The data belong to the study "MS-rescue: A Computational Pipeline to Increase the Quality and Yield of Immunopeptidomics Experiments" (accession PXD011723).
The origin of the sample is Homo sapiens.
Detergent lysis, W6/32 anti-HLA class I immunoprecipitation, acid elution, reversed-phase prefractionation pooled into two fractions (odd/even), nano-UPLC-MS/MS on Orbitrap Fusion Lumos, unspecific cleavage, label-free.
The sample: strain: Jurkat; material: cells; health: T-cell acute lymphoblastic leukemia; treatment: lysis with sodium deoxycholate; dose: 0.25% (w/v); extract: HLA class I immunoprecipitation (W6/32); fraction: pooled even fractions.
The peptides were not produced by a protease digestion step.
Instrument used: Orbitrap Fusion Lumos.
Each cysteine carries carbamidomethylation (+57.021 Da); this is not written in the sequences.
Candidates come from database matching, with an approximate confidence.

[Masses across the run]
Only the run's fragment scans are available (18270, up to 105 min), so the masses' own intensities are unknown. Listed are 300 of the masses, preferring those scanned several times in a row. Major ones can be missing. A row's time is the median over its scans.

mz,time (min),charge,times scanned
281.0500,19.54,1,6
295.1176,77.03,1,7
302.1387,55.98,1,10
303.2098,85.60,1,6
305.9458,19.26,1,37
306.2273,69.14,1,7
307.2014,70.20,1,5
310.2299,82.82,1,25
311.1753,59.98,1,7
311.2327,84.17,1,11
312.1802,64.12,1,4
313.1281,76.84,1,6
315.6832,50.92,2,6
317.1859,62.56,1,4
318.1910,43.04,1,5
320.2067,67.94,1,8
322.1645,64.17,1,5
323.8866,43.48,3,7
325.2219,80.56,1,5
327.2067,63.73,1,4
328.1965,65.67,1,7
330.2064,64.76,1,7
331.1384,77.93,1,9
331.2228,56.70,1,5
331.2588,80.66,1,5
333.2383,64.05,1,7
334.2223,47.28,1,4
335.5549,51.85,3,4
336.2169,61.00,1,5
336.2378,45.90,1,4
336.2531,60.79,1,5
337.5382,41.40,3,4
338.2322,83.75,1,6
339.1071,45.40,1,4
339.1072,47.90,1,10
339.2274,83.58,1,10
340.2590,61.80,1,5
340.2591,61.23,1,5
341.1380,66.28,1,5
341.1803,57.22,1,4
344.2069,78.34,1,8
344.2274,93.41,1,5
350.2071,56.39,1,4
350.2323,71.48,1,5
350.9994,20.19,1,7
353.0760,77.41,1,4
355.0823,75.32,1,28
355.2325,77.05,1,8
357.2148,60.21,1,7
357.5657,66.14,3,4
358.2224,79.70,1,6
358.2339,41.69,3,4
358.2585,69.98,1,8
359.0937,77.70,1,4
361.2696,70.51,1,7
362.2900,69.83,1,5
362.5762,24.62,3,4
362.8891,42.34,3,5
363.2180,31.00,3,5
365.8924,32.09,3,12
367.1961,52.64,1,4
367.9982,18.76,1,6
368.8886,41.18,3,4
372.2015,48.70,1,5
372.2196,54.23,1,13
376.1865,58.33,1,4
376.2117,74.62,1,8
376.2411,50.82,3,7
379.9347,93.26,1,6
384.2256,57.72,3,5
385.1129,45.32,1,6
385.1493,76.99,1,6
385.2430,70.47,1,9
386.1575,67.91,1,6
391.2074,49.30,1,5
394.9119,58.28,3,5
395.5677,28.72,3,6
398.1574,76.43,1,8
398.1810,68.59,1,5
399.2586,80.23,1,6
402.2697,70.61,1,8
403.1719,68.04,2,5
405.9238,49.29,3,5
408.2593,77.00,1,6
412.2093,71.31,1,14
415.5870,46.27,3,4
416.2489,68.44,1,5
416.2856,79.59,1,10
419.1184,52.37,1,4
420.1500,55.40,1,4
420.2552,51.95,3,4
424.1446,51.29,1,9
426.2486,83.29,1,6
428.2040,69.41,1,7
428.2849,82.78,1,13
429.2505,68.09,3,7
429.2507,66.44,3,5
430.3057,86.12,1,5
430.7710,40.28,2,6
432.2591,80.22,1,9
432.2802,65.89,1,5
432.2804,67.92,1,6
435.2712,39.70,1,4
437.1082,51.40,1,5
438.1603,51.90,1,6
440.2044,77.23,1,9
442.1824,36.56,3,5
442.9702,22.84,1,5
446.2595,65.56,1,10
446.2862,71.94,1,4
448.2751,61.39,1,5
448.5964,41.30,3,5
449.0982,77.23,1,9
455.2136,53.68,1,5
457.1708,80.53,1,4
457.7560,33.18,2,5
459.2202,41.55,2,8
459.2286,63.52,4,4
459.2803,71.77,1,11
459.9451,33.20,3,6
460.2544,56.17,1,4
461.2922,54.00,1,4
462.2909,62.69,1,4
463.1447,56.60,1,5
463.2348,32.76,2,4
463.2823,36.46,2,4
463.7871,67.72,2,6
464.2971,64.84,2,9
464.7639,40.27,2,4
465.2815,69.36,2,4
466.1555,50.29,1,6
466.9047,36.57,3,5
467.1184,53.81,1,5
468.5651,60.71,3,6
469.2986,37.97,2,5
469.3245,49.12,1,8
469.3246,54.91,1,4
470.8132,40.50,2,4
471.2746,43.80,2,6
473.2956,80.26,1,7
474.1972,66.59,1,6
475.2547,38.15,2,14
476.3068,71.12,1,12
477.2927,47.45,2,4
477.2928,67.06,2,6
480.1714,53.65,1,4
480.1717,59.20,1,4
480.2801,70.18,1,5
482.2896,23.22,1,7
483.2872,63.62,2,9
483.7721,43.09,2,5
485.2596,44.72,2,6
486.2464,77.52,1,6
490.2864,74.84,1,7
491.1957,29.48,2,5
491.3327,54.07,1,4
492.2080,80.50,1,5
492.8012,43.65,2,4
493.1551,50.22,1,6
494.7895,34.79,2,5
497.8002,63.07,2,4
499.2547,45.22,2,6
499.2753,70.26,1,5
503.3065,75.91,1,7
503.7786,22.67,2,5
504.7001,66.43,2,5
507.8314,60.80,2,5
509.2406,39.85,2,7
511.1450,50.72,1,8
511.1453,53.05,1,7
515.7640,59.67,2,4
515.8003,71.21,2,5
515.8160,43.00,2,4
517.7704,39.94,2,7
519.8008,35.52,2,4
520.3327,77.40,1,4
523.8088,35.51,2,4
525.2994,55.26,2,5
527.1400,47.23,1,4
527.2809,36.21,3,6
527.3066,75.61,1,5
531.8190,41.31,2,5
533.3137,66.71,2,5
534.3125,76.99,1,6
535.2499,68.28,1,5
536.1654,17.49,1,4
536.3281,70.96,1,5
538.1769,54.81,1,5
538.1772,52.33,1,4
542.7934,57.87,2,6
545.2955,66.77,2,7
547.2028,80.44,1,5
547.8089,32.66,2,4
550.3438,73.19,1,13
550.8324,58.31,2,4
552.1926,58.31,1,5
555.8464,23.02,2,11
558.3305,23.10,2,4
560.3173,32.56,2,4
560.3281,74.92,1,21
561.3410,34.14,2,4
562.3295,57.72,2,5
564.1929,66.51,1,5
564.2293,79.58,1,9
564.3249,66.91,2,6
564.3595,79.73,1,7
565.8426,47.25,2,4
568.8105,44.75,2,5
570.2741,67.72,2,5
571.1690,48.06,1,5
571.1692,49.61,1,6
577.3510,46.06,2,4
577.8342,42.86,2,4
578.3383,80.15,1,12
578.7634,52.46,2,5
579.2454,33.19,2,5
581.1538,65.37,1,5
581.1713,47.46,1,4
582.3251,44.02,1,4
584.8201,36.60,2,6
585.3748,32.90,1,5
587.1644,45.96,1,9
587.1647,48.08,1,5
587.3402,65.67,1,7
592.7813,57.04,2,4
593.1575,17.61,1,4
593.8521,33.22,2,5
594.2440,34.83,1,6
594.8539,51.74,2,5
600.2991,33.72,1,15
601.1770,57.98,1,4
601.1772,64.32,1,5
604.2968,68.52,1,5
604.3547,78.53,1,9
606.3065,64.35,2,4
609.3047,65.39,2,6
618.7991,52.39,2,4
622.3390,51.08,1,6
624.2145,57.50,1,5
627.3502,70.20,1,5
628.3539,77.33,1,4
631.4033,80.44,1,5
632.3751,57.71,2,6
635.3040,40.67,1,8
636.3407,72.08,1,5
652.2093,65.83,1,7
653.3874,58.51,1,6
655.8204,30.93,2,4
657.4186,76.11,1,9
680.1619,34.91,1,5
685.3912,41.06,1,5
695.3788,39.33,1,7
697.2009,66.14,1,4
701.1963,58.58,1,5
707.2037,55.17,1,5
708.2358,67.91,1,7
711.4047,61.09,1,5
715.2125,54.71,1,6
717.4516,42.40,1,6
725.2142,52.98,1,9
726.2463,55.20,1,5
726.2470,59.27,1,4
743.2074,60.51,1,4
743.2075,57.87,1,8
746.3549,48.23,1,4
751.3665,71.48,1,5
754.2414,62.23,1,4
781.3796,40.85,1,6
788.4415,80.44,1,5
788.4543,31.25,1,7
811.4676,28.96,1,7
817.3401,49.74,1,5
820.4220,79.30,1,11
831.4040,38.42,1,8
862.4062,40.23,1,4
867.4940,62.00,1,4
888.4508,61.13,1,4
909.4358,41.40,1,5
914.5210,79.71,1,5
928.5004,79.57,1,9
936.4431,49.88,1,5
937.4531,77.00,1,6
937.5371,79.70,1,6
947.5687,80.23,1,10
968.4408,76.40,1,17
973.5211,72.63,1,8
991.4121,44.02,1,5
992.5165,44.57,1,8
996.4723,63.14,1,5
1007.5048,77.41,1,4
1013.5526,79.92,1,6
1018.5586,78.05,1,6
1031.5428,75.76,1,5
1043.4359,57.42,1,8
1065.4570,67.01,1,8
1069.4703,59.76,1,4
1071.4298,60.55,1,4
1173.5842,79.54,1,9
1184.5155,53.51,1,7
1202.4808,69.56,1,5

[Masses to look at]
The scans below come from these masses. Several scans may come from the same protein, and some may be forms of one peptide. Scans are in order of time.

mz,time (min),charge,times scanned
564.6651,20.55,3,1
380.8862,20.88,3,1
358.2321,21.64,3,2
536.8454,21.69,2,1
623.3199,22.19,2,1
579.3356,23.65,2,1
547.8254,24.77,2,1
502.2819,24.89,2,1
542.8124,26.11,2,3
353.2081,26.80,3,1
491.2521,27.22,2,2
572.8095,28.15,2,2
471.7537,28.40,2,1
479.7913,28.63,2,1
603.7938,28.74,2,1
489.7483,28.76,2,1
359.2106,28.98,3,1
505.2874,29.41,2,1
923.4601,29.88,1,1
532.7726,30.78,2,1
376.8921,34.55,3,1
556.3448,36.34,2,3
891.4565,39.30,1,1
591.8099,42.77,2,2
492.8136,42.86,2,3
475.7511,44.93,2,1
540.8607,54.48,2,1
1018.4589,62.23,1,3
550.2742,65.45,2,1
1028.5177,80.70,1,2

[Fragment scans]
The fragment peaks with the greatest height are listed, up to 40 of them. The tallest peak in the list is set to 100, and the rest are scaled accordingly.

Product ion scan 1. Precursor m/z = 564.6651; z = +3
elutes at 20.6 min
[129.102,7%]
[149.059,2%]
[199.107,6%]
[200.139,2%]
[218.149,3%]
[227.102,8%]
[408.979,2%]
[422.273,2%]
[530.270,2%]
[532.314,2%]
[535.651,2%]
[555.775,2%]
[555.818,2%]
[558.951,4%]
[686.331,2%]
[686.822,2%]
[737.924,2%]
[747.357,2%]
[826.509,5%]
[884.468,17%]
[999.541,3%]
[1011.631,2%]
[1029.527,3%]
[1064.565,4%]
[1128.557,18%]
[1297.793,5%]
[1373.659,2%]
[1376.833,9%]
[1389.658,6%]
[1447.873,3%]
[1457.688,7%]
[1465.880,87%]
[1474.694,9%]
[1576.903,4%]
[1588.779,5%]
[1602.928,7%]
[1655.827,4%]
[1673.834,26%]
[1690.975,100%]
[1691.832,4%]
Fragment ions: no ion series assigned
Putative peptide: not identified

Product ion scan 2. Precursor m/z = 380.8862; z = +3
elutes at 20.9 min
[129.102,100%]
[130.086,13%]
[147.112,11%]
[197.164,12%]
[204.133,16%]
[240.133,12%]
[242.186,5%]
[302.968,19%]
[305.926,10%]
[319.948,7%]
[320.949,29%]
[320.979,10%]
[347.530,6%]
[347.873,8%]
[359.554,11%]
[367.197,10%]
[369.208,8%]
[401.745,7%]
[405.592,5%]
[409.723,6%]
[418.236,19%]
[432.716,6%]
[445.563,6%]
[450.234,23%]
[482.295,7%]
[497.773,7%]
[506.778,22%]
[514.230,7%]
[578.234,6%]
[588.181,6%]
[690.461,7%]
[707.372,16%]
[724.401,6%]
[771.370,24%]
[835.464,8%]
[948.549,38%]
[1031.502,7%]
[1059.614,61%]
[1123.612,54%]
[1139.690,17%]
Fragment ions: y1 at 147.112; y2 at 204.133; y3 at 367.197; y4 at 514.230; y6 at 771.370; y7 2+ at 450.234; y8 2+ at 506.778; b2 at 242.186; b8 2+ at 497.773; y1-H2O at 129.102; y1-NH3 at 130.086; y6-CH4SO at 707.372; y7-CH4SO at 835.464; y7-CH4SO 2+ at 418.236; y8-CH4SO at 948.549; b4-NH3 at 482.295; parent-CH4SO 3+ at 359.554
Putative peptide: KIKEKM(+15.99)YGK, very strong
From: Homologous-pairing protein 2 homolog (PSMC3IP, Q9P2W1)

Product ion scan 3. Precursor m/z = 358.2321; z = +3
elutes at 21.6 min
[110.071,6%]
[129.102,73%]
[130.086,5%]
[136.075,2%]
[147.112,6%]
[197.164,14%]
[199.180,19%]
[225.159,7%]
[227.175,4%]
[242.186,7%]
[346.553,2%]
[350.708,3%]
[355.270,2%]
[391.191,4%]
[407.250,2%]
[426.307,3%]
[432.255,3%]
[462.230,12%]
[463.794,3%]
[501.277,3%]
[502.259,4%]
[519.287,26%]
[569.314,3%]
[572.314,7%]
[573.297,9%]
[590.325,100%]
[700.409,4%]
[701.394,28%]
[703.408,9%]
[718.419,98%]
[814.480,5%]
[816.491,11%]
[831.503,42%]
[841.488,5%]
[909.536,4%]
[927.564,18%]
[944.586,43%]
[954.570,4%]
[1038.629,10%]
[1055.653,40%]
Fragment ions: y1 at 147.112; y3 at 432.255; y4 at 519.287; y5 at 590.325; y6 at 718.419; y7 at 831.503; y8 at 944.586; b2 at 242.186; b3 at 355.270; b8 2+ at 463.794; y1-H2O at 129.102; y1-NH3 at 130.086; y4-H2O at 501.277; y4-NH3 at 502.259; y5-H2O at 572.314; y5-NH3 at 573.297; y6-H2O at 700.409; y6-NH3 at 701.394; y6-H2O 2+ at 350.708; y7-NH3 at 814.480; y7-H2O 2+ at 407.250; y8-NH3 at 927.564; b2-NH3 at 225.159; int LL-CO at 199.180; int LL at 227.175; int LLKA at 426.307
Putative peptide: KLLKASREK, very strong
From: Constitutive coactivator of PPAR-gamma-like protein 1 (FAM120A, Q9NZB2)

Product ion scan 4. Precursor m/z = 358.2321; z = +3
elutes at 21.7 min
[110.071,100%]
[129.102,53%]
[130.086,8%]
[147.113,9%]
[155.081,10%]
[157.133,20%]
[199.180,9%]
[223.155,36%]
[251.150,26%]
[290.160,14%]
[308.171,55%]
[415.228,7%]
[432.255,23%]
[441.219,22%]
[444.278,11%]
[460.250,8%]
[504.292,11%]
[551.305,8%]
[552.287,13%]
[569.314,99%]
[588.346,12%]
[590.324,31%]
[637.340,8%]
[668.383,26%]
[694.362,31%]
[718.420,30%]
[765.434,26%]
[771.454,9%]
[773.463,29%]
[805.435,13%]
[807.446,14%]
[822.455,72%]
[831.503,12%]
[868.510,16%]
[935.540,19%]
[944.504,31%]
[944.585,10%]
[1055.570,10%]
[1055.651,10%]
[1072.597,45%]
The same precursor as scan 3 and at about the same time. Shared peaks include scan 3's y1, y3, y5, y6, y7 and y8.
Fragment ions: y1 at 147.113; y3 at 432.255; y5 at 590.324; y6 at 718.420; y7 at 831.503; y8 at 944.585; y1-H2O at 129.102; y1-NH3 at 130.086; y3-NH3 at 415.228
Putative peptide: KLLKASREK, strong
From: Constitutive coactivator of PPAR-gamma-like protein 1 (FAM120A, Q9NZB2)
Probable second peptide in the scan: HLGPVHREK/3 at m/z 358.20, with b2 at 251.150; b3 at 308.171; b5 at 504.292; y4 at 569.314; y5 at 668.383; y6 at 765.434; y7 at 822.455; y8 at 935.540

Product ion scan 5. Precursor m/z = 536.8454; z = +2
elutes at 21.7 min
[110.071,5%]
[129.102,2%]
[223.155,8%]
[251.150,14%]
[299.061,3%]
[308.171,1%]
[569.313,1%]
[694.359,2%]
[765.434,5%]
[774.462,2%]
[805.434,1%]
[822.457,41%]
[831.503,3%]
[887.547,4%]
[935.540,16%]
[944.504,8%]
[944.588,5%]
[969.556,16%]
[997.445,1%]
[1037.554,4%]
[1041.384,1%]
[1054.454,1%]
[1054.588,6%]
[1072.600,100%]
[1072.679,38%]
Fragment ions: y7 at 831.503; y8 at 944.588; y1-H2O at 129.102; parent at 1072.679
Putative peptide: KLLKASREK, strong
From: Constitutive coactivator of PPAR-gamma-like protein 1 (FAM120A, Q9NZB2)
Probable second peptide in the scan: HLGPVHREK/2 at m/z 536.80, with b2 at 251.150; b3 at 308.171; y4 at 569.313; y6 at 765.434; y7 at 822.457; y8 at 935.540

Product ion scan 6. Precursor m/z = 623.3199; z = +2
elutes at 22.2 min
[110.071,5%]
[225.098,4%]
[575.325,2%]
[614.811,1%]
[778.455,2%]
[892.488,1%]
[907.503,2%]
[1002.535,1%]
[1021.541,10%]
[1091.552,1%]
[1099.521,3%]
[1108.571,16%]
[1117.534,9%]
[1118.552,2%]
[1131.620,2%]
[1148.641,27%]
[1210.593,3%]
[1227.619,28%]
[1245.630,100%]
Fragment ions: y6 at 778.455; y7 at 907.503; y8 at 1021.541; y9 at 1108.571; b2 at 225.098; b9 at 1099.521; y9-NH3 at 1091.552; parent-NH3 2+ at 614.811; parent at 1245.630; immonium H at 110.071
Putative peptide: HSNEYVVRNK, very strong
From: E3 ubiquitin-protein ligase TTC3 (TTC3, P53804)

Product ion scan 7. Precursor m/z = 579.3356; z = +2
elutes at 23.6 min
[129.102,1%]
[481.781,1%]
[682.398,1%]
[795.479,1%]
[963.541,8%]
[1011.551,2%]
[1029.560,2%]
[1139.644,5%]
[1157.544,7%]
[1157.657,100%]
Fragment ions: b6 at 682.398; b7 at 795.479; b9 at 1011.551; y1-H2O at 129.102; parent at 1157.657
Putative peptide: RSNPKVLSEK, strong
From: rRNA-processing protein UTP23 homolog (UTP23, Q9BRU9)

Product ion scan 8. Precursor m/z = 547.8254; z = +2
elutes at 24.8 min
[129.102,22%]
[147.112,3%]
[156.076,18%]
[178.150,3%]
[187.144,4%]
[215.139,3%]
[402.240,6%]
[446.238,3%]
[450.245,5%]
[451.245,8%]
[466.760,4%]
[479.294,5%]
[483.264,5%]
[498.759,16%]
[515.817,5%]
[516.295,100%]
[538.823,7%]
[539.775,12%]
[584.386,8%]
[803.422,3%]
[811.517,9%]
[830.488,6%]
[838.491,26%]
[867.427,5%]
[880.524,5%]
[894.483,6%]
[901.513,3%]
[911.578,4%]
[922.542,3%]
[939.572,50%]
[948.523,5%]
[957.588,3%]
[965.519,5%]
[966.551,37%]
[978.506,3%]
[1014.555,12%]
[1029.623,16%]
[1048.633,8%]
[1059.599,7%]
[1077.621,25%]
Fragment ions: y1 at 156.076; y7 at 838.491; y8 at 966.551; b7 at 811.517; b8 at 939.572; b8-NH3 at 922.542; a8 at 911.578; parent-H2O 2+ at 538.823
Putative peptide: KQATRILQH, very strong
From: Uncharacterized protein C5orf34 (C5orf34, Q96MH7)

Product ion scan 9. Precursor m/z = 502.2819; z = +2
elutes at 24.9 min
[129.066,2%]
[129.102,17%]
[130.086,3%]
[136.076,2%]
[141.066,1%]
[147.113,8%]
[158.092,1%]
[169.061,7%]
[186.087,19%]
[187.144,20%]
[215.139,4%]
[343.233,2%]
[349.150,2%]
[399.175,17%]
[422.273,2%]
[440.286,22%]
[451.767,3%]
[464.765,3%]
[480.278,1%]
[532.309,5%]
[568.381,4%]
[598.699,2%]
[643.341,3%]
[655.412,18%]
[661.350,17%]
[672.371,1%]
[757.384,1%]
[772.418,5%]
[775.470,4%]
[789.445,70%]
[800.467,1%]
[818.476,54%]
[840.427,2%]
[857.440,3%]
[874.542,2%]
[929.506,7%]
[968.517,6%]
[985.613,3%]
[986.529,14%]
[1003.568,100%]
Fragment ions: y1 at 147.113; y3 at 343.233; y4 at 440.286; y5 at 568.381; y6 at 655.412; y7 at 818.476; b2 at 186.087; b3 at 349.150; y1-H2O at 129.102; y1-NH3 at 130.086; y4-H2O at 422.273; y7-H2O at 800.467; y8-NH3 at 929.506; y8-H2O 2+ at 464.765; b2-NH3 at 169.061; b8-NH3 at 840.427; a2 at 158.092; immonium Y at 136.076
Putative peptide: GQYSKPPVK, very strong
From: Ubiquitin carboxyl-terminal hydrolase 13 (USP13, Q92995)

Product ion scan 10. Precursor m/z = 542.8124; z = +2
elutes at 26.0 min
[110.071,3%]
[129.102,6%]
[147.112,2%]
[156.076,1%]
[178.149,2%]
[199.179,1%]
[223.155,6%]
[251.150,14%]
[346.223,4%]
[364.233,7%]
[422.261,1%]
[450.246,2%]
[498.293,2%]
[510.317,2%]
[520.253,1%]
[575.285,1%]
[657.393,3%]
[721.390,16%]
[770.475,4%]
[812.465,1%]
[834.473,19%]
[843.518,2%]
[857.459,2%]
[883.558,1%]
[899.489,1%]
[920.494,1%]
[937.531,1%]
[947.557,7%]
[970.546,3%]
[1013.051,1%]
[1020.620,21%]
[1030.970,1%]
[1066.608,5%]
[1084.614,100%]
Fragment ions: y1 at 147.112; y6 at 721.390; y7 at 834.473; y8 at 947.557; b2 at 251.150; b3 at 364.233; y1-H2O at 129.102; y6-CH4SO at 657.393; y7-CH4SO at 770.475; y8-CH4SO at 883.558; b3-H2O at 346.223; b8-H2O at 920.494; a2 at 223.155; parent at 1084.614; int PTM(+15.99)TK at 575.285; immonium H at 110.071
Putative peptide: HLIPTM(+15.99)TKK, very strong
From: Protein FAM136A (FAM136A, Q96C01)

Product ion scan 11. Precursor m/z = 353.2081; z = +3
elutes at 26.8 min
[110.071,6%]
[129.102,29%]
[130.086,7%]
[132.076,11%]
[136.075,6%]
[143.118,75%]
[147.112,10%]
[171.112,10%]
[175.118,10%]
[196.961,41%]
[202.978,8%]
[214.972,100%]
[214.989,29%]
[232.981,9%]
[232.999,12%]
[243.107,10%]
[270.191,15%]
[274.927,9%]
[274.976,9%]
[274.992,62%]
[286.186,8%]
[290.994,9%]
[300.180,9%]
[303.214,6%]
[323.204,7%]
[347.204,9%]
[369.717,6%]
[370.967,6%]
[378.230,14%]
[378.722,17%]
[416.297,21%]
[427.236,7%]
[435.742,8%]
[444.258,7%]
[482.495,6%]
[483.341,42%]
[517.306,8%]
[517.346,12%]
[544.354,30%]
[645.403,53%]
Fragment ions: y1 at 147.112; y2 at 303.214; y3 at 416.297; y4 at 544.354; y5 at 645.403; y5 2+ at 323.204; y7 2+ at 444.258; b2 at 171.112; y1-H2O at 129.102; y1-NH3 at 130.086; y2-NH3 at 286.186; y6-H2O 2+ at 378.230; y6-NH3 2+ at 378.722; y7-NH3 2+ at 435.742; a2 at 143.118; parent-H2O 3+ at 347.204
Putative peptide: GLNQTQLRK, very strong
From: NADH-ubiquinone oxidoreductase chain 2 (MT-ND2, P03891)

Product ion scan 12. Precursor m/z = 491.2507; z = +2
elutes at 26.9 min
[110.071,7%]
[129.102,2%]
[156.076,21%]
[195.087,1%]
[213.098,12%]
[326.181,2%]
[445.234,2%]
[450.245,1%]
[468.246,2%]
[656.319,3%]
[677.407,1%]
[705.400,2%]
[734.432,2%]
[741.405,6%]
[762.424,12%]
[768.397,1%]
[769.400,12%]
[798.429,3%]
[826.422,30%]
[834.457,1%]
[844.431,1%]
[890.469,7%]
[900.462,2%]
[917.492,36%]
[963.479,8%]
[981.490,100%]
Fragment ions: y1 at 156.076; y2 at 213.098; y3 at 326.181; y8 at 834.457; b6 at 656.319; b7 at 769.400; b8 at 826.422; y2-H2O at 195.087; b7-CH4SO at 705.400; b8-CH4SO at 762.424; a7 at 741.405; a8 at 798.429; parent at 981.490; immonium H at 110.071
Putative peptide: M(+15.99)PRGPTLGH, very strong
From: ATP-dependent zinc metalloprotease YME1L1 (YME1L1, Q96TA2)

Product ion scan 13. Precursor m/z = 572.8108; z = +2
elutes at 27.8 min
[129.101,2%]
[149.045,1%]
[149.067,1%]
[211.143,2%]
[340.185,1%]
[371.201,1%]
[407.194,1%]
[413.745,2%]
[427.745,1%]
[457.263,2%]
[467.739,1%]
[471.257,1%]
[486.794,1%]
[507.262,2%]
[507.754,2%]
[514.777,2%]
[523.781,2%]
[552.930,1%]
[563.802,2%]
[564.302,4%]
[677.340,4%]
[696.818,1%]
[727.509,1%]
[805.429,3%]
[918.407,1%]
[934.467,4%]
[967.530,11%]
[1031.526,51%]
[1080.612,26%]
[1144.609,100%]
Fragment ions: y3 at 407.194; y5 at 677.340; y6 at 805.429; y7 at 934.467; y7 2+ at 467.739; y8 at 1031.526; b2 at 211.143; b3 at 340.185; b8 2+ at 507.262; y8-CH4SO at 967.530; y8-NH3 2+ at 507.754; parent-H2O 2+ at 563.802; parent-NH3 2+ at 564.302; parent at 1144.609
Putative peptide: LPEKNRQM(+15.99)L, very strong
From: Rho GTPase-activating protein 26 (ARHGAP26, Q9UNA1)

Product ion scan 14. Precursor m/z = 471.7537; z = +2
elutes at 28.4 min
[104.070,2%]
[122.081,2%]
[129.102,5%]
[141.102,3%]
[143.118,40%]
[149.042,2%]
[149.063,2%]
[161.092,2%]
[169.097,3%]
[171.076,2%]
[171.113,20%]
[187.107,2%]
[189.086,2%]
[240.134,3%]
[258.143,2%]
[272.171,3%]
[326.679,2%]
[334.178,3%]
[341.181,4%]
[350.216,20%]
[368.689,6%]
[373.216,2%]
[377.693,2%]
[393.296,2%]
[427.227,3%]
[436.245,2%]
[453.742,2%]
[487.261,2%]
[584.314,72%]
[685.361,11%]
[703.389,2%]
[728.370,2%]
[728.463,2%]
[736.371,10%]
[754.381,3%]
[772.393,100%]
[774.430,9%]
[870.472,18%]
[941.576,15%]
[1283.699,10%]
Fragment ions: y2 at 272.171; y3 at 373.216; y4 at 487.261; y5 at 584.314; y6 at 685.361; y7 at 772.393; b2 at 171.113; b3 at 258.143; y6-H2O 2+ at 334.178; y7-H2O at 754.381; y7-H2O 2+ at 377.693; y8-H2O 2+ at 427.227; b3-H2O at 240.134; b4-H2O at 341.181; a2 at 143.118; int ST-CO at 161.092; int VS-H2O at 169.097; int ST-H2O at 171.076; int VS at 187.107; int ST at 189.086
Putative peptide: AVSTPNTPR, very strong
From: Sorting nexin-14 (SNX14, Q9Y5W7)

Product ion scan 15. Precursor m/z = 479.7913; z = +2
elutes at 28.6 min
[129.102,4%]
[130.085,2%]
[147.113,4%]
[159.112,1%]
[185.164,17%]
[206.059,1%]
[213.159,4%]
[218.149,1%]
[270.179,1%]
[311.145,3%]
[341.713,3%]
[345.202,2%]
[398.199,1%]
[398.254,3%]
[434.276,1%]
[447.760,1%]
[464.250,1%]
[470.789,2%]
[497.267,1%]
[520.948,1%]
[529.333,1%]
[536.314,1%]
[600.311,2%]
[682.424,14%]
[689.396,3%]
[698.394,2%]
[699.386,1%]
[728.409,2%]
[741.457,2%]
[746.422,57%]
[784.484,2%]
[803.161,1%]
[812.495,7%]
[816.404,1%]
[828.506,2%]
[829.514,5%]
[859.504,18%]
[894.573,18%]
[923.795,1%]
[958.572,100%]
Fragment ions: y1 at 147.113; y4 at 464.250; y6 at 689.396; y6 2+ at 345.202; y7 at 746.422; y8 at 859.504; b2 at 213.159; b3 at 270.179; b7 at 699.386; y1-H2O at 129.102; y1-NH3 at 130.085; y7-CH4SO at 682.424; a2 at 185.164; parent-H2O 2+ at 470.789; parent at 958.572
Putative peptide: VIGPKGM(+15.99)LK, very strong
From: Multidrug resistance-associated protein 1 (ABCC1, P33527)

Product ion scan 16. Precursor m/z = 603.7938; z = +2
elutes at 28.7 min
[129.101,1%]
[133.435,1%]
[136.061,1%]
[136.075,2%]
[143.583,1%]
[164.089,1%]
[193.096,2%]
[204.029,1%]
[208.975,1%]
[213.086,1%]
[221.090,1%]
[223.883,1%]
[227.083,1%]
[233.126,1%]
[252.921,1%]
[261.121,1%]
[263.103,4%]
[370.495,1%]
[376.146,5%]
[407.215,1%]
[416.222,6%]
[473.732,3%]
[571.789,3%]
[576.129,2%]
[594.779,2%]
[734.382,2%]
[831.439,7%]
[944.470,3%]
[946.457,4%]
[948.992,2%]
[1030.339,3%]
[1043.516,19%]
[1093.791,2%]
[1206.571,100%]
Fragment ions: y2 at 263.103; y6 at 734.382; y7 at 831.439; y7 2+ at 416.222; y8 at 946.457; y8 2+ at 473.732; y9 at 1043.516; b2 at 261.121; b3 at 376.146; b8 at 944.470; y7-H2O 2+ at 407.215; a2 at 233.126; parent-CH4SO 2+ at 571.789; parent-H2O 2+ at 594.779; parent at 1206.571; immonium Y at 136.075
Putative peptide: YPDPSKQKPM(+15.99), very strong
From: Tyrosine--tRNA ligase, cytoplasmic (YARS1, P54577)

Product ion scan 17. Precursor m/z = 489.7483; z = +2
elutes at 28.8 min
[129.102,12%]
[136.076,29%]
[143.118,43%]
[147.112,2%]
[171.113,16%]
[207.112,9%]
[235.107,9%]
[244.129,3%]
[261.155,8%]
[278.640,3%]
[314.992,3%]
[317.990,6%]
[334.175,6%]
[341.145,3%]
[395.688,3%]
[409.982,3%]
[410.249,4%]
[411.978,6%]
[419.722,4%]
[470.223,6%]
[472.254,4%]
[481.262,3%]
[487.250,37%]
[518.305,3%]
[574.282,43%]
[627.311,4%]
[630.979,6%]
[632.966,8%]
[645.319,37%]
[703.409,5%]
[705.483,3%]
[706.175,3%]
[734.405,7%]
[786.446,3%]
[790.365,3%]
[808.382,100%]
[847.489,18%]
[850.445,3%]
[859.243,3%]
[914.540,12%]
Fragment ions: y1 at 147.112; y2 at 261.155; y4 at 487.250; y4 2+ at 244.129; y5 at 574.282; y6 at 645.319; y7 at 808.382; b2 at 171.113; b3 at 334.175; y1-H2O at 129.102; y4-NH3 at 470.223; y5-H2O 2+ at 278.640; y6-H2O at 627.311; y7-H2O at 790.365; y7-H2O 2+ at 395.688; a2 at 143.118; int YA-CO at 207.112; int YA at 235.107; int PEN at 341.145; immonium Y at 136.076
Putative peptide: AVYASPENK, very strong
From: Large ribosomal subunit protein bL9m (MRPL9, Q9BYD2)

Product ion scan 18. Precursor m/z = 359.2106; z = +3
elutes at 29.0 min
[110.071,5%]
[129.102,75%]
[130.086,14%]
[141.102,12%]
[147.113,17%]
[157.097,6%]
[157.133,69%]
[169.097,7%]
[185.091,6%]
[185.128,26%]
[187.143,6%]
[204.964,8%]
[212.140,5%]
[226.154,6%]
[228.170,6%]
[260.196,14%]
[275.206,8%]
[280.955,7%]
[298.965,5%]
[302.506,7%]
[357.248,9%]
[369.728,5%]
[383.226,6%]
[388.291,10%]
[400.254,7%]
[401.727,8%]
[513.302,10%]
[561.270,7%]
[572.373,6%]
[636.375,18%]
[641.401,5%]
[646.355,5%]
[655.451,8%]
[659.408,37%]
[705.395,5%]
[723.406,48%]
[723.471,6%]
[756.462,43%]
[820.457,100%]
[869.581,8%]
Fragment ions: y1 at 147.113; y2 at 260.196; y3 at 388.291; y5 at 636.375; y6 at 723.406; y7 at 820.457; b2 at 185.128; y1-H2O at 129.102; y1-NH3 at 130.086; y5-CH4SO at 572.373; y6-CH4SO at 659.408; y6-H2O at 705.395; y7-CH4SO at 756.462; y7-H2O 2+ at 401.727; a2 at 157.133; a3 at 228.170; int AP-CO at 141.102; int PS-CO at 157.097; int AP at 169.097; int PS at 185.091; int PSTM(+15.99)K at 561.270
Putative peptide: ALAPSTM(+15.99)KIK, very strong
From: Actin, cytoplasmic 2 (ACTG1, P63261) (or a close relative)

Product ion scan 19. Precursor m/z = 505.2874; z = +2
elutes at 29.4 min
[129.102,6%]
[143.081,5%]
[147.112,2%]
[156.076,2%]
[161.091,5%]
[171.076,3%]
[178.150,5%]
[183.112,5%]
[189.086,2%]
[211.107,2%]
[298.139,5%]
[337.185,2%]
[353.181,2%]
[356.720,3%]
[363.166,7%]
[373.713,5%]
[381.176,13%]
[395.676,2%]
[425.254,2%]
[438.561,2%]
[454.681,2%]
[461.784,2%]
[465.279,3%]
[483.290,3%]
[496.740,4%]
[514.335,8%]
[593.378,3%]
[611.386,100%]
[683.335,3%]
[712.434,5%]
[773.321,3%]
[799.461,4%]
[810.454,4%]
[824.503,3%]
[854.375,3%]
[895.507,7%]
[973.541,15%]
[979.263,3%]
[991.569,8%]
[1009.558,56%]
Fragment ions: y1 at 147.112; y5 at 514.335; y6 at 611.386; y7 at 712.434; y7 2+ at 356.720; y8 at 799.461; b2 at 211.107; b3 at 298.139; y1-H2O at 129.102; b4-H2O at 381.176; a2 at 183.112; parent at 1009.558; int AA at 143.081; int ST-CO at 161.091; int ST-H2O at 171.076; int ST at 189.086; int PPAA at 337.185; int PPAAK at 465.279
Putative peptide: (-17.03)-QVSTPPAAKK, very strong
From: Bromodomain adjacent to zinc finger domain protein 1A (BAZ1A, Q9NRL2)

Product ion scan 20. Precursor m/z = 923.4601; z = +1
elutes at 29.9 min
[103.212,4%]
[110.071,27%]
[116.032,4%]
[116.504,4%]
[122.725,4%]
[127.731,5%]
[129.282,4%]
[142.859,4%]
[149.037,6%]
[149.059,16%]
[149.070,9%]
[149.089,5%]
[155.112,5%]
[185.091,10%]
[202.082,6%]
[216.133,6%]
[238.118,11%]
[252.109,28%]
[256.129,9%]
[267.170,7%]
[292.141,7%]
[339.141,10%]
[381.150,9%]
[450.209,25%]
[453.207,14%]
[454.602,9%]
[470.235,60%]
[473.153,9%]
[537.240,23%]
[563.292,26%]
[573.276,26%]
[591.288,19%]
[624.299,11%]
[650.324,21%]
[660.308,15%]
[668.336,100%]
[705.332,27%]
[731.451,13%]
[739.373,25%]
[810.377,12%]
Fragment ions: y4 at 470.235; y6 at 668.336; y7 at 739.373; b2 at 185.091; b3 at 256.129; b6 at 591.288; b7 at 705.332; y4-NH3 at 453.207; y6-H2O at 650.324; b6-H2O at 573.276; a6 at 563.292; int NS at 202.082; int HN at 252.109; int HNS at 339.141; int PTHN at 450.209; int PTHNS at 537.240; immonium H at 110.071
Putative peptide: SPAPTHNSL, very strong
From: Fatty acid synthase (FASN, P49327)

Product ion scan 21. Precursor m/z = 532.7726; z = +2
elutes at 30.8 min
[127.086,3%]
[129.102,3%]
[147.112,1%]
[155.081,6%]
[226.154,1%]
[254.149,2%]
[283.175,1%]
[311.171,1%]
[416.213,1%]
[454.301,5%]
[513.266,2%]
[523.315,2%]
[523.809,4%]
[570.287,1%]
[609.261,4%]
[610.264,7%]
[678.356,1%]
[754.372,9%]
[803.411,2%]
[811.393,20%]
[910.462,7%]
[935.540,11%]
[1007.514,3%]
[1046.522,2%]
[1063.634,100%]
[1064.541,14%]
Fragment ions: y4 at 416.213; y5 at 513.266; y6 at 570.287; y8 at 754.372; y9 at 811.393; y10 at 910.462; y11 at 1007.514; b2 at 155.081; b3 at 254.149; b4 at 311.171; b10 at 803.411; a2 at 127.086; a3 at 226.154; a4 at 283.175; parent at 1064.541
Putative peptide: GPVGPSGPPGKD, very strong
From: Collagen alpha-1(III) chain (COL3A1, P02461)

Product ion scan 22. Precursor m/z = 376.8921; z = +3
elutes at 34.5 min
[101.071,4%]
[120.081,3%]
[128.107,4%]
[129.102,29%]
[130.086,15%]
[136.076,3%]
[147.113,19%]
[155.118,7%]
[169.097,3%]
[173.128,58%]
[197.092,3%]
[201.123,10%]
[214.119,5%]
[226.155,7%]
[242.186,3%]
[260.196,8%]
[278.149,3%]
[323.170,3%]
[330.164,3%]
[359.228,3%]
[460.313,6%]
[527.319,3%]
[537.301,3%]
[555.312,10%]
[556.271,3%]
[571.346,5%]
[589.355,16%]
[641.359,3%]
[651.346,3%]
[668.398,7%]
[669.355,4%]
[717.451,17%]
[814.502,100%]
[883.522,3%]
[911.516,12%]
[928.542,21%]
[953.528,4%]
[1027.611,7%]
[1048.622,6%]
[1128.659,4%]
Fragment ions: y1 at 147.113; y2 at 260.196; y4 at 460.313; y5 at 589.355; y6 at 717.451; y6 2+ at 359.228; y7 at 814.502; y8 at 928.542; y9 at 1027.611; b2 at 201.123; b6 at 669.355; y1-H2O at 129.102; y1-NH3 at 130.086; y2-H2O at 242.186; y5-H2O at 571.346; y8-NH3 at 911.516; b6-H2O at 651.346; a2 at 173.128; a6 at 641.359; parent at 1128.659; int VN at 214.119; int PK at 226.155; int ESI at 330.164; int PKESI at 555.312; int PKESIL at 668.398
Putative peptide: TVNPKESILK, very strong
From: Retinoblastoma-associated protein (RB1, P06400)

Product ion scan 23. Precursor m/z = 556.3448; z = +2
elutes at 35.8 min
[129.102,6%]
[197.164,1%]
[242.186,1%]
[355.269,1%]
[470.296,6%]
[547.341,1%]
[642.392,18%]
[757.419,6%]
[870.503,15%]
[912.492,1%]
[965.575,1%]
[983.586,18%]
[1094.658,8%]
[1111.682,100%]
Fragment ions: y5 at 642.392; y6 at 757.419; y7 at 870.503; y8 at 983.586; b2 at 242.186; b3 at 355.269; b4 at 470.296; b8 at 965.575; y1-H2O at 129.102; parent-H2O 2+ at 547.341; parent at 1111.682
Putative peptide: KLLDPIREK, moderate; alternatively KLLDPERKL, very weak
More than one sequence is compatible with the scan.
From: Tyrosine--tRNA ligase, cytoplasmic (YARS1, P54577), if the peptide is right

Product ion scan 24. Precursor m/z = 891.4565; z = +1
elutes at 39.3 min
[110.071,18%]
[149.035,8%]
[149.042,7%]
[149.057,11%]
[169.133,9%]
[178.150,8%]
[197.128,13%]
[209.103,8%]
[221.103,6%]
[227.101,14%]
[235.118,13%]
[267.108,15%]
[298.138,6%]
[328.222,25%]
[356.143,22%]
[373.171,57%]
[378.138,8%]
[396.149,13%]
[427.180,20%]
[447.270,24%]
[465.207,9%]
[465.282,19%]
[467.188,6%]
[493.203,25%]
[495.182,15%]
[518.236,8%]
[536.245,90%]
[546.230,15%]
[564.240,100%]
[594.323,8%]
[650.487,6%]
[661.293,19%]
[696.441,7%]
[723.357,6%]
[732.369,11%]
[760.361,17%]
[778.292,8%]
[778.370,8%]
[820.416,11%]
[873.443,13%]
Fragment ions: y3 at 328.222; y4 at 465.282; y5 at 594.323; y7 at 820.416; b3 at 298.138; b4 at 427.180; b5 at 564.240; b6 at 661.293; b7 at 760.361; y4-H2O at 447.270; b5-H2O at 546.230; a5 at 536.245; a7 at 732.369; parent-H2O at 873.443; int PEE at 356.143; int EEH-H2O at 378.138; int EEH at 396.149; int PEEH at 493.203; immonium H at 110.071
Putative peptide: APEEHPVL, very strong
From: Actin, cytoplasmic 2 (ACTG1, P63261) (or a close relative)

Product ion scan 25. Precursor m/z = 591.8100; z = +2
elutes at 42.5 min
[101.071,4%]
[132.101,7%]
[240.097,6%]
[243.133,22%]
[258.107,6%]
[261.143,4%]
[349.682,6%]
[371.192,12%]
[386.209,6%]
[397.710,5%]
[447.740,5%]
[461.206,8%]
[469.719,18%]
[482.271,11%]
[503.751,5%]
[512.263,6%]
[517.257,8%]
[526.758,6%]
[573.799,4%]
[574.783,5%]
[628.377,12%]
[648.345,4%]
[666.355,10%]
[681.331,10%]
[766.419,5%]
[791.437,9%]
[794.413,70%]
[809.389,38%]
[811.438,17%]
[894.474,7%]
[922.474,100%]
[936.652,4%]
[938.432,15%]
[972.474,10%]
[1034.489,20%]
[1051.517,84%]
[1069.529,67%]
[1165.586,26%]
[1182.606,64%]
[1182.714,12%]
Fragment ions: y1 at 132.101; y2 at 261.143; y4 at 517.257; y8 at 972.474; y9 at 1069.529; b4 at 482.271; b6 at 666.355; b7 at 794.413; b7 2+ at 397.710; b8 at 922.474; b9 at 1051.517; y2-H2O at 243.133; y3-H2O at 371.192; y9-NH3 2+ at 526.758; b6-H2O at 648.345; b9-NH3 at 1034.489; a7 at 766.419; a8 at 894.474; parent at 1182.606; int QE-H2O at 240.097; int QE at 258.107; int PRDPSQ at 681.331; immonium Q at 101.071
Putative peptide: IPRDPSQQEL, very strong
From: Fatty acid synthase (FASN, P49327)

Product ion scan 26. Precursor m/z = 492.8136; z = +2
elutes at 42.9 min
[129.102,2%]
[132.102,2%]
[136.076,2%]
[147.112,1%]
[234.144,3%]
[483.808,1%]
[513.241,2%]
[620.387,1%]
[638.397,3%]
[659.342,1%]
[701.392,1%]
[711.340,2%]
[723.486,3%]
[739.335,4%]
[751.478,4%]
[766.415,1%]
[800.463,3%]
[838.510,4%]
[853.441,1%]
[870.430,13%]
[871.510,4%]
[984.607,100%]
Fragment ions: y1 at 147.112; y2 at 234.144; b6 at 638.397; b7 at 751.478; b8 at 838.510; y1-H2O at 129.102; b6-H2O at 620.387; a7 at 723.486; parent-H2O 2+ at 483.808
Putative peptide: RLPLGTLSK, strong
From: mRNA cap guanine-N(7) methyltransferase (RNMT, O43148)

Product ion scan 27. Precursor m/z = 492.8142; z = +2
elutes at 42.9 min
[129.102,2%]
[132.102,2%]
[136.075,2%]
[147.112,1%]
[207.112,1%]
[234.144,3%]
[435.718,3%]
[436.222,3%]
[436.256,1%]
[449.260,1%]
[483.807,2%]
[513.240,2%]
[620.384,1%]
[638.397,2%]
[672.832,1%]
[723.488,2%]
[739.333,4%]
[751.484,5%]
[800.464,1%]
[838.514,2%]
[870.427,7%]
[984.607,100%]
The same precursor as scan 26 and at about the same time. Recurring here: that scan's b6, b7, b8, y1 and y2.
Fragment ions: y1 at 147.112; y2 at 234.144; b6 at 638.397; b7 at 751.484; b8 at 838.514; y1-H2O at 129.102; b6-H2O at 620.384; a7 at 723.488; parent-H2O 2+ at 483.807
Putative peptide: RLPLGTLSK, strong
From: mRNA cap guanine-N(7) methyltransferase (RNMT, O43148)

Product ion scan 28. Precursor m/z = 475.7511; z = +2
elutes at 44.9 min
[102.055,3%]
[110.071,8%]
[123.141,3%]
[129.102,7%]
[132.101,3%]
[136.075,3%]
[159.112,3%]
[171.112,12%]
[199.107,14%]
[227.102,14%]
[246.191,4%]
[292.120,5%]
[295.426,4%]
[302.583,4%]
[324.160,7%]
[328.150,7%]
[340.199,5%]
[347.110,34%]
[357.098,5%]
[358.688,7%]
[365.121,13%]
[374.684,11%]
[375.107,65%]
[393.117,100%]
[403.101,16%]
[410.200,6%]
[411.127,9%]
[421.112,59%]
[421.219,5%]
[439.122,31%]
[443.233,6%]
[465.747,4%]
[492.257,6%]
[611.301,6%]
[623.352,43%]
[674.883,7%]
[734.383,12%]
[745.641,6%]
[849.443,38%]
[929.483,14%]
Fragment ions: y1 at 132.101; y3 at 340.199; y6 at 623.352; y8 at 849.443; b2 at 199.107; b3 at 328.150; b6 at 611.301; b7 2+ at 374.684; b8 2+ at 410.200; y7-H2O at 734.383; a2 at 171.112; int PSVH at 421.219; int PSVHA at 492.257; immonium E at 102.055; immonium H at 110.071
Putative peptide: TPEPSVHAL, very strong
From: Delta-like protein 3 (DLL3, Q9NYJ7)

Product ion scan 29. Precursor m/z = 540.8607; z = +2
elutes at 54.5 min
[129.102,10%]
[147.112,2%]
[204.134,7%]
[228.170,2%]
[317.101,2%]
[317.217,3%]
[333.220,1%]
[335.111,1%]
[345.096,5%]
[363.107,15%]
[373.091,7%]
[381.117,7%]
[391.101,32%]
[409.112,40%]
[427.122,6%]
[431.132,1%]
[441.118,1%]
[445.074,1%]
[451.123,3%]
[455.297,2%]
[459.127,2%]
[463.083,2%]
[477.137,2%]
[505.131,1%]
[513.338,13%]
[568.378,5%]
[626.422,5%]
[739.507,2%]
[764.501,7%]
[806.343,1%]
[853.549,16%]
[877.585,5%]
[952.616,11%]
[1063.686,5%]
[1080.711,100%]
Fragment ions: y1 at 147.112; y2 at 204.134; y3 at 317.217; y5 at 513.338; y6 at 626.422; y7 at 739.507; y8 at 853.549; y9 at 952.616; b2 at 228.170; b4 at 455.297; b5 at 568.378; b6 2+ at 333.220; b7 at 764.501; b8 at 877.585; y1-H2O at 129.102; parent at 1080.711
Putative peptide: KVNIIPVIGK, very strong
From: Septin-1 (SEPTIN1, Q8WYJ6)

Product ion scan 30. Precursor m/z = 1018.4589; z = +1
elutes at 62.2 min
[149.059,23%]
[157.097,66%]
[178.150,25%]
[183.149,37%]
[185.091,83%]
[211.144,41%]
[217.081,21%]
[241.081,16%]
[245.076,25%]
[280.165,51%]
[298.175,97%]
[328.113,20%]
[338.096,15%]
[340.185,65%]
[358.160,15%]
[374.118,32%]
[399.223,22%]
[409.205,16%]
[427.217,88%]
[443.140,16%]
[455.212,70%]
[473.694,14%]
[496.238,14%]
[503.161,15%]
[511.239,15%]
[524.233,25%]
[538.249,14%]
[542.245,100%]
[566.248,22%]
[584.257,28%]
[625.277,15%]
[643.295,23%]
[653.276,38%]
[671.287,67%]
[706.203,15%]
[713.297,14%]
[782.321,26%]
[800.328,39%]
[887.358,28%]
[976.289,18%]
Fragment ions: b2 at 185.091; b3 at 298.175; b4 at 427.217; b5 at 542.245; b6 at 671.287; b7 at 800.328; b8 at 887.358; b4-H2O at 409.205; b5-H2O at 524.233; b6-H2O at 653.276; b7-H2O at 782.321; a2 at 157.097; a4 at 399.223; a6 at 643.295; int PL-CO at 183.149; int PL at 211.144; int ES at 217.081; int ED at 245.076; int PLE at 340.185; int LED at 358.160; int EDE at 374.118; int PLED at 455.212; int EDEE at 503.161; int PLEDE at 584.257; int PLEDEE at 713.297
Putative peptide: SPLEDEESL, very strong
From: Claspin (CLSPN, Q9HAW4)

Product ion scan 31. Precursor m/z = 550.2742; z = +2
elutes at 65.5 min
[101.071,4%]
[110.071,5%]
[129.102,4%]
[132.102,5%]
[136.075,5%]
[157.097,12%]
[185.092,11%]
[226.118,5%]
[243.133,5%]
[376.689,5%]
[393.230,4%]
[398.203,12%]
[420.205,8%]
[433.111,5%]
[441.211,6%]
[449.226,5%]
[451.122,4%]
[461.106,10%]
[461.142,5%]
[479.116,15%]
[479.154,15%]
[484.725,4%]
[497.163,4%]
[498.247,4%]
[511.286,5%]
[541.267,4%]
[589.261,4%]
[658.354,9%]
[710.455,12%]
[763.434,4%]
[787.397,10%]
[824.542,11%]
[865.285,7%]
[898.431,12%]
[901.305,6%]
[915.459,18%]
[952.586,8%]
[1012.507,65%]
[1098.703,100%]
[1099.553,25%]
Fragment ions: y1 at 132.102; y3 at 398.203; y4 at 511.286; y5 at 658.354; y6 at 787.397; y7 at 915.459; y8 at 1012.507; b2 at 185.092; b5 at 589.261; b7 2+ at 420.205; b8 2+ at 484.725; y2-H2O at 243.133; y7-NH3 at 898.431; y7-H2O 2+ at 449.226; y8-NH3 2+ at 498.247; a2 at 157.097; parent-H2O 2+ at 541.267; int PQ at 226.118; immonium Q at 101.071; immonium H at 110.071
Putative peptide: SPQEFIHEL, very strong
From: Protein diaphanous homolog 3 (DIAPH3, Q9NSV4)

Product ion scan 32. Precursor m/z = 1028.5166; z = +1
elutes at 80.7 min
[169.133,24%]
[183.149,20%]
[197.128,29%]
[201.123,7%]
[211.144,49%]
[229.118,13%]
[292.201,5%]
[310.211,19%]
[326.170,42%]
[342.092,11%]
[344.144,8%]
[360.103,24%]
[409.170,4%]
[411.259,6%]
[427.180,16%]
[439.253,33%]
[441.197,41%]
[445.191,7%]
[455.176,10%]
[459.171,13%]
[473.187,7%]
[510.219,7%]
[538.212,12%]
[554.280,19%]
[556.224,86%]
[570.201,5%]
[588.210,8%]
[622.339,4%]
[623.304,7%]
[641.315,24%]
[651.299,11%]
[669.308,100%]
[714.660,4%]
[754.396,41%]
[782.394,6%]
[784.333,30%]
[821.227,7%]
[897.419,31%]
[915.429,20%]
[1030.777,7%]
Fragment ions: y8 at 915.429; b2 at 211.144; b3 at 310.211; b4 at 439.253; b5 at 554.280; b6 at 669.308; b7 at 782.394; b8 at 897.419; y2-H2O at 229.118; b6-H2O at 651.299; a2 at 183.149; a4 at 411.259; a6 at 641.315; a7 at 754.396; int PVE at 326.170; int EDD-H2O at 342.092; int VED at 344.144; int EDD at 360.103; int PVED at 441.197; int VEDD at 459.171; int EDDI at 473.187; int PVEDD at 556.224
Putative peptide: LPVEDDIDL, very strong
From: Protein disulfide-isomerase A6 (PDIA6, Q15084)

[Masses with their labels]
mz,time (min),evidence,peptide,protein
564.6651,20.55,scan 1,not assigned,-
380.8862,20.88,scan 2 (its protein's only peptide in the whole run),KIKEKM(+15.99)YGK,PSMC3IP (rests on one peptide)
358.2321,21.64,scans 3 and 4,KLLKASREK,FAM120A
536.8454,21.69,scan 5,KLLKASREK,FAM120A
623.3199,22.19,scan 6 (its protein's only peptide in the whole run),HSNEYVVRNK,TTC3 (rests on one peptide)
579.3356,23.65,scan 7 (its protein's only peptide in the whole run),RSNPKVLSEK,UTP23 (rests on one peptide)
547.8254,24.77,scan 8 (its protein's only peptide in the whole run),KQATRILQH,C5orf34 (rests on one peptide)
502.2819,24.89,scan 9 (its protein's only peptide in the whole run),GQYSKPPVK,USP13 (rests on one peptide)
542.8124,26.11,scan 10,HLIPTM(+15.99)TKK,FAM136A
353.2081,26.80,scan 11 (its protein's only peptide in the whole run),GLNQTQLRK,MT-ND2 (rests on one peptide)
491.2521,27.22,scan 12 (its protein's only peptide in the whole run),M(+15.99)PRGPTLGH,YME1L1 (rests on one peptide)
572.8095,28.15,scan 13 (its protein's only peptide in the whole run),LPEKNRQM(+15.99)L,ARHGAP26 (rests on one peptide)
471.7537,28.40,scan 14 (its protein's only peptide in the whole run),AVSTPNTPR,SNX14 (rests on one peptide)
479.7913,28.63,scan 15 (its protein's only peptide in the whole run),VIGPKGM(+15.99)LK,ABCC1 (rests on one peptide)
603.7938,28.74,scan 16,YPDPSKQKPM(+15.99),YARS1
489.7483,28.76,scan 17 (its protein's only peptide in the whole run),AVYASPENK,MRPL9 (rests on one peptide)
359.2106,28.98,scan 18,ALAPSTM(+15.99)KIK,ACTG1 (or a close relative)
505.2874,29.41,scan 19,(-17.03)-QVSTPPAAKK,BAZ1A
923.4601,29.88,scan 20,SPAPTHNSL,FASN
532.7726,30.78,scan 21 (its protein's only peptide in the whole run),GPVGPSGPPGKD,COL3A1 (rests on one peptide)
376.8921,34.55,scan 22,TVNPKESILK,RB1
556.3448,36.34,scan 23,KLLDPIREK (uncertain),"YARS1, if the peptide is right"
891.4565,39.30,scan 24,APEEHPVL,ACTG1 (or a close relative)
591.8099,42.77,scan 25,IPRDPSQQEL,FASN
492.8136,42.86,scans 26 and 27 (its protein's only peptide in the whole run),RLPLGTLSK,RNMT (rests on one peptide)
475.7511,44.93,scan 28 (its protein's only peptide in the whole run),TPEPSVHAL,DLL3 (rests on one peptide)
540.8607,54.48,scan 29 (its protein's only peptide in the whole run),KVNIIPVIGK,SEPTIN1 (rests on one peptide)
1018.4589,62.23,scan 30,SPLEDEESL,CLSPN
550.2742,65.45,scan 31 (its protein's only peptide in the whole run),SPQEFIHEL,DIAPH3 (rests on one peptide)
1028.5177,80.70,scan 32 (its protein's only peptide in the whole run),LPVEDDIDL,PDIA6 (rests on one peptide)

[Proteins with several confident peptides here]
- Scans 18 and 24: 2 peptides of Actin, cytoplasmic 2 (ACTG1, P63261). These scans cover residues 97-104 and 319-328 of its 375 residues. Each could also come from a close relative.
- Scans 20 and 25: 2 peptides of Fatty acid synthase (FASN, P49327). These scans cover residues 1169-1178 and 2326-2334 of its 2511 residues.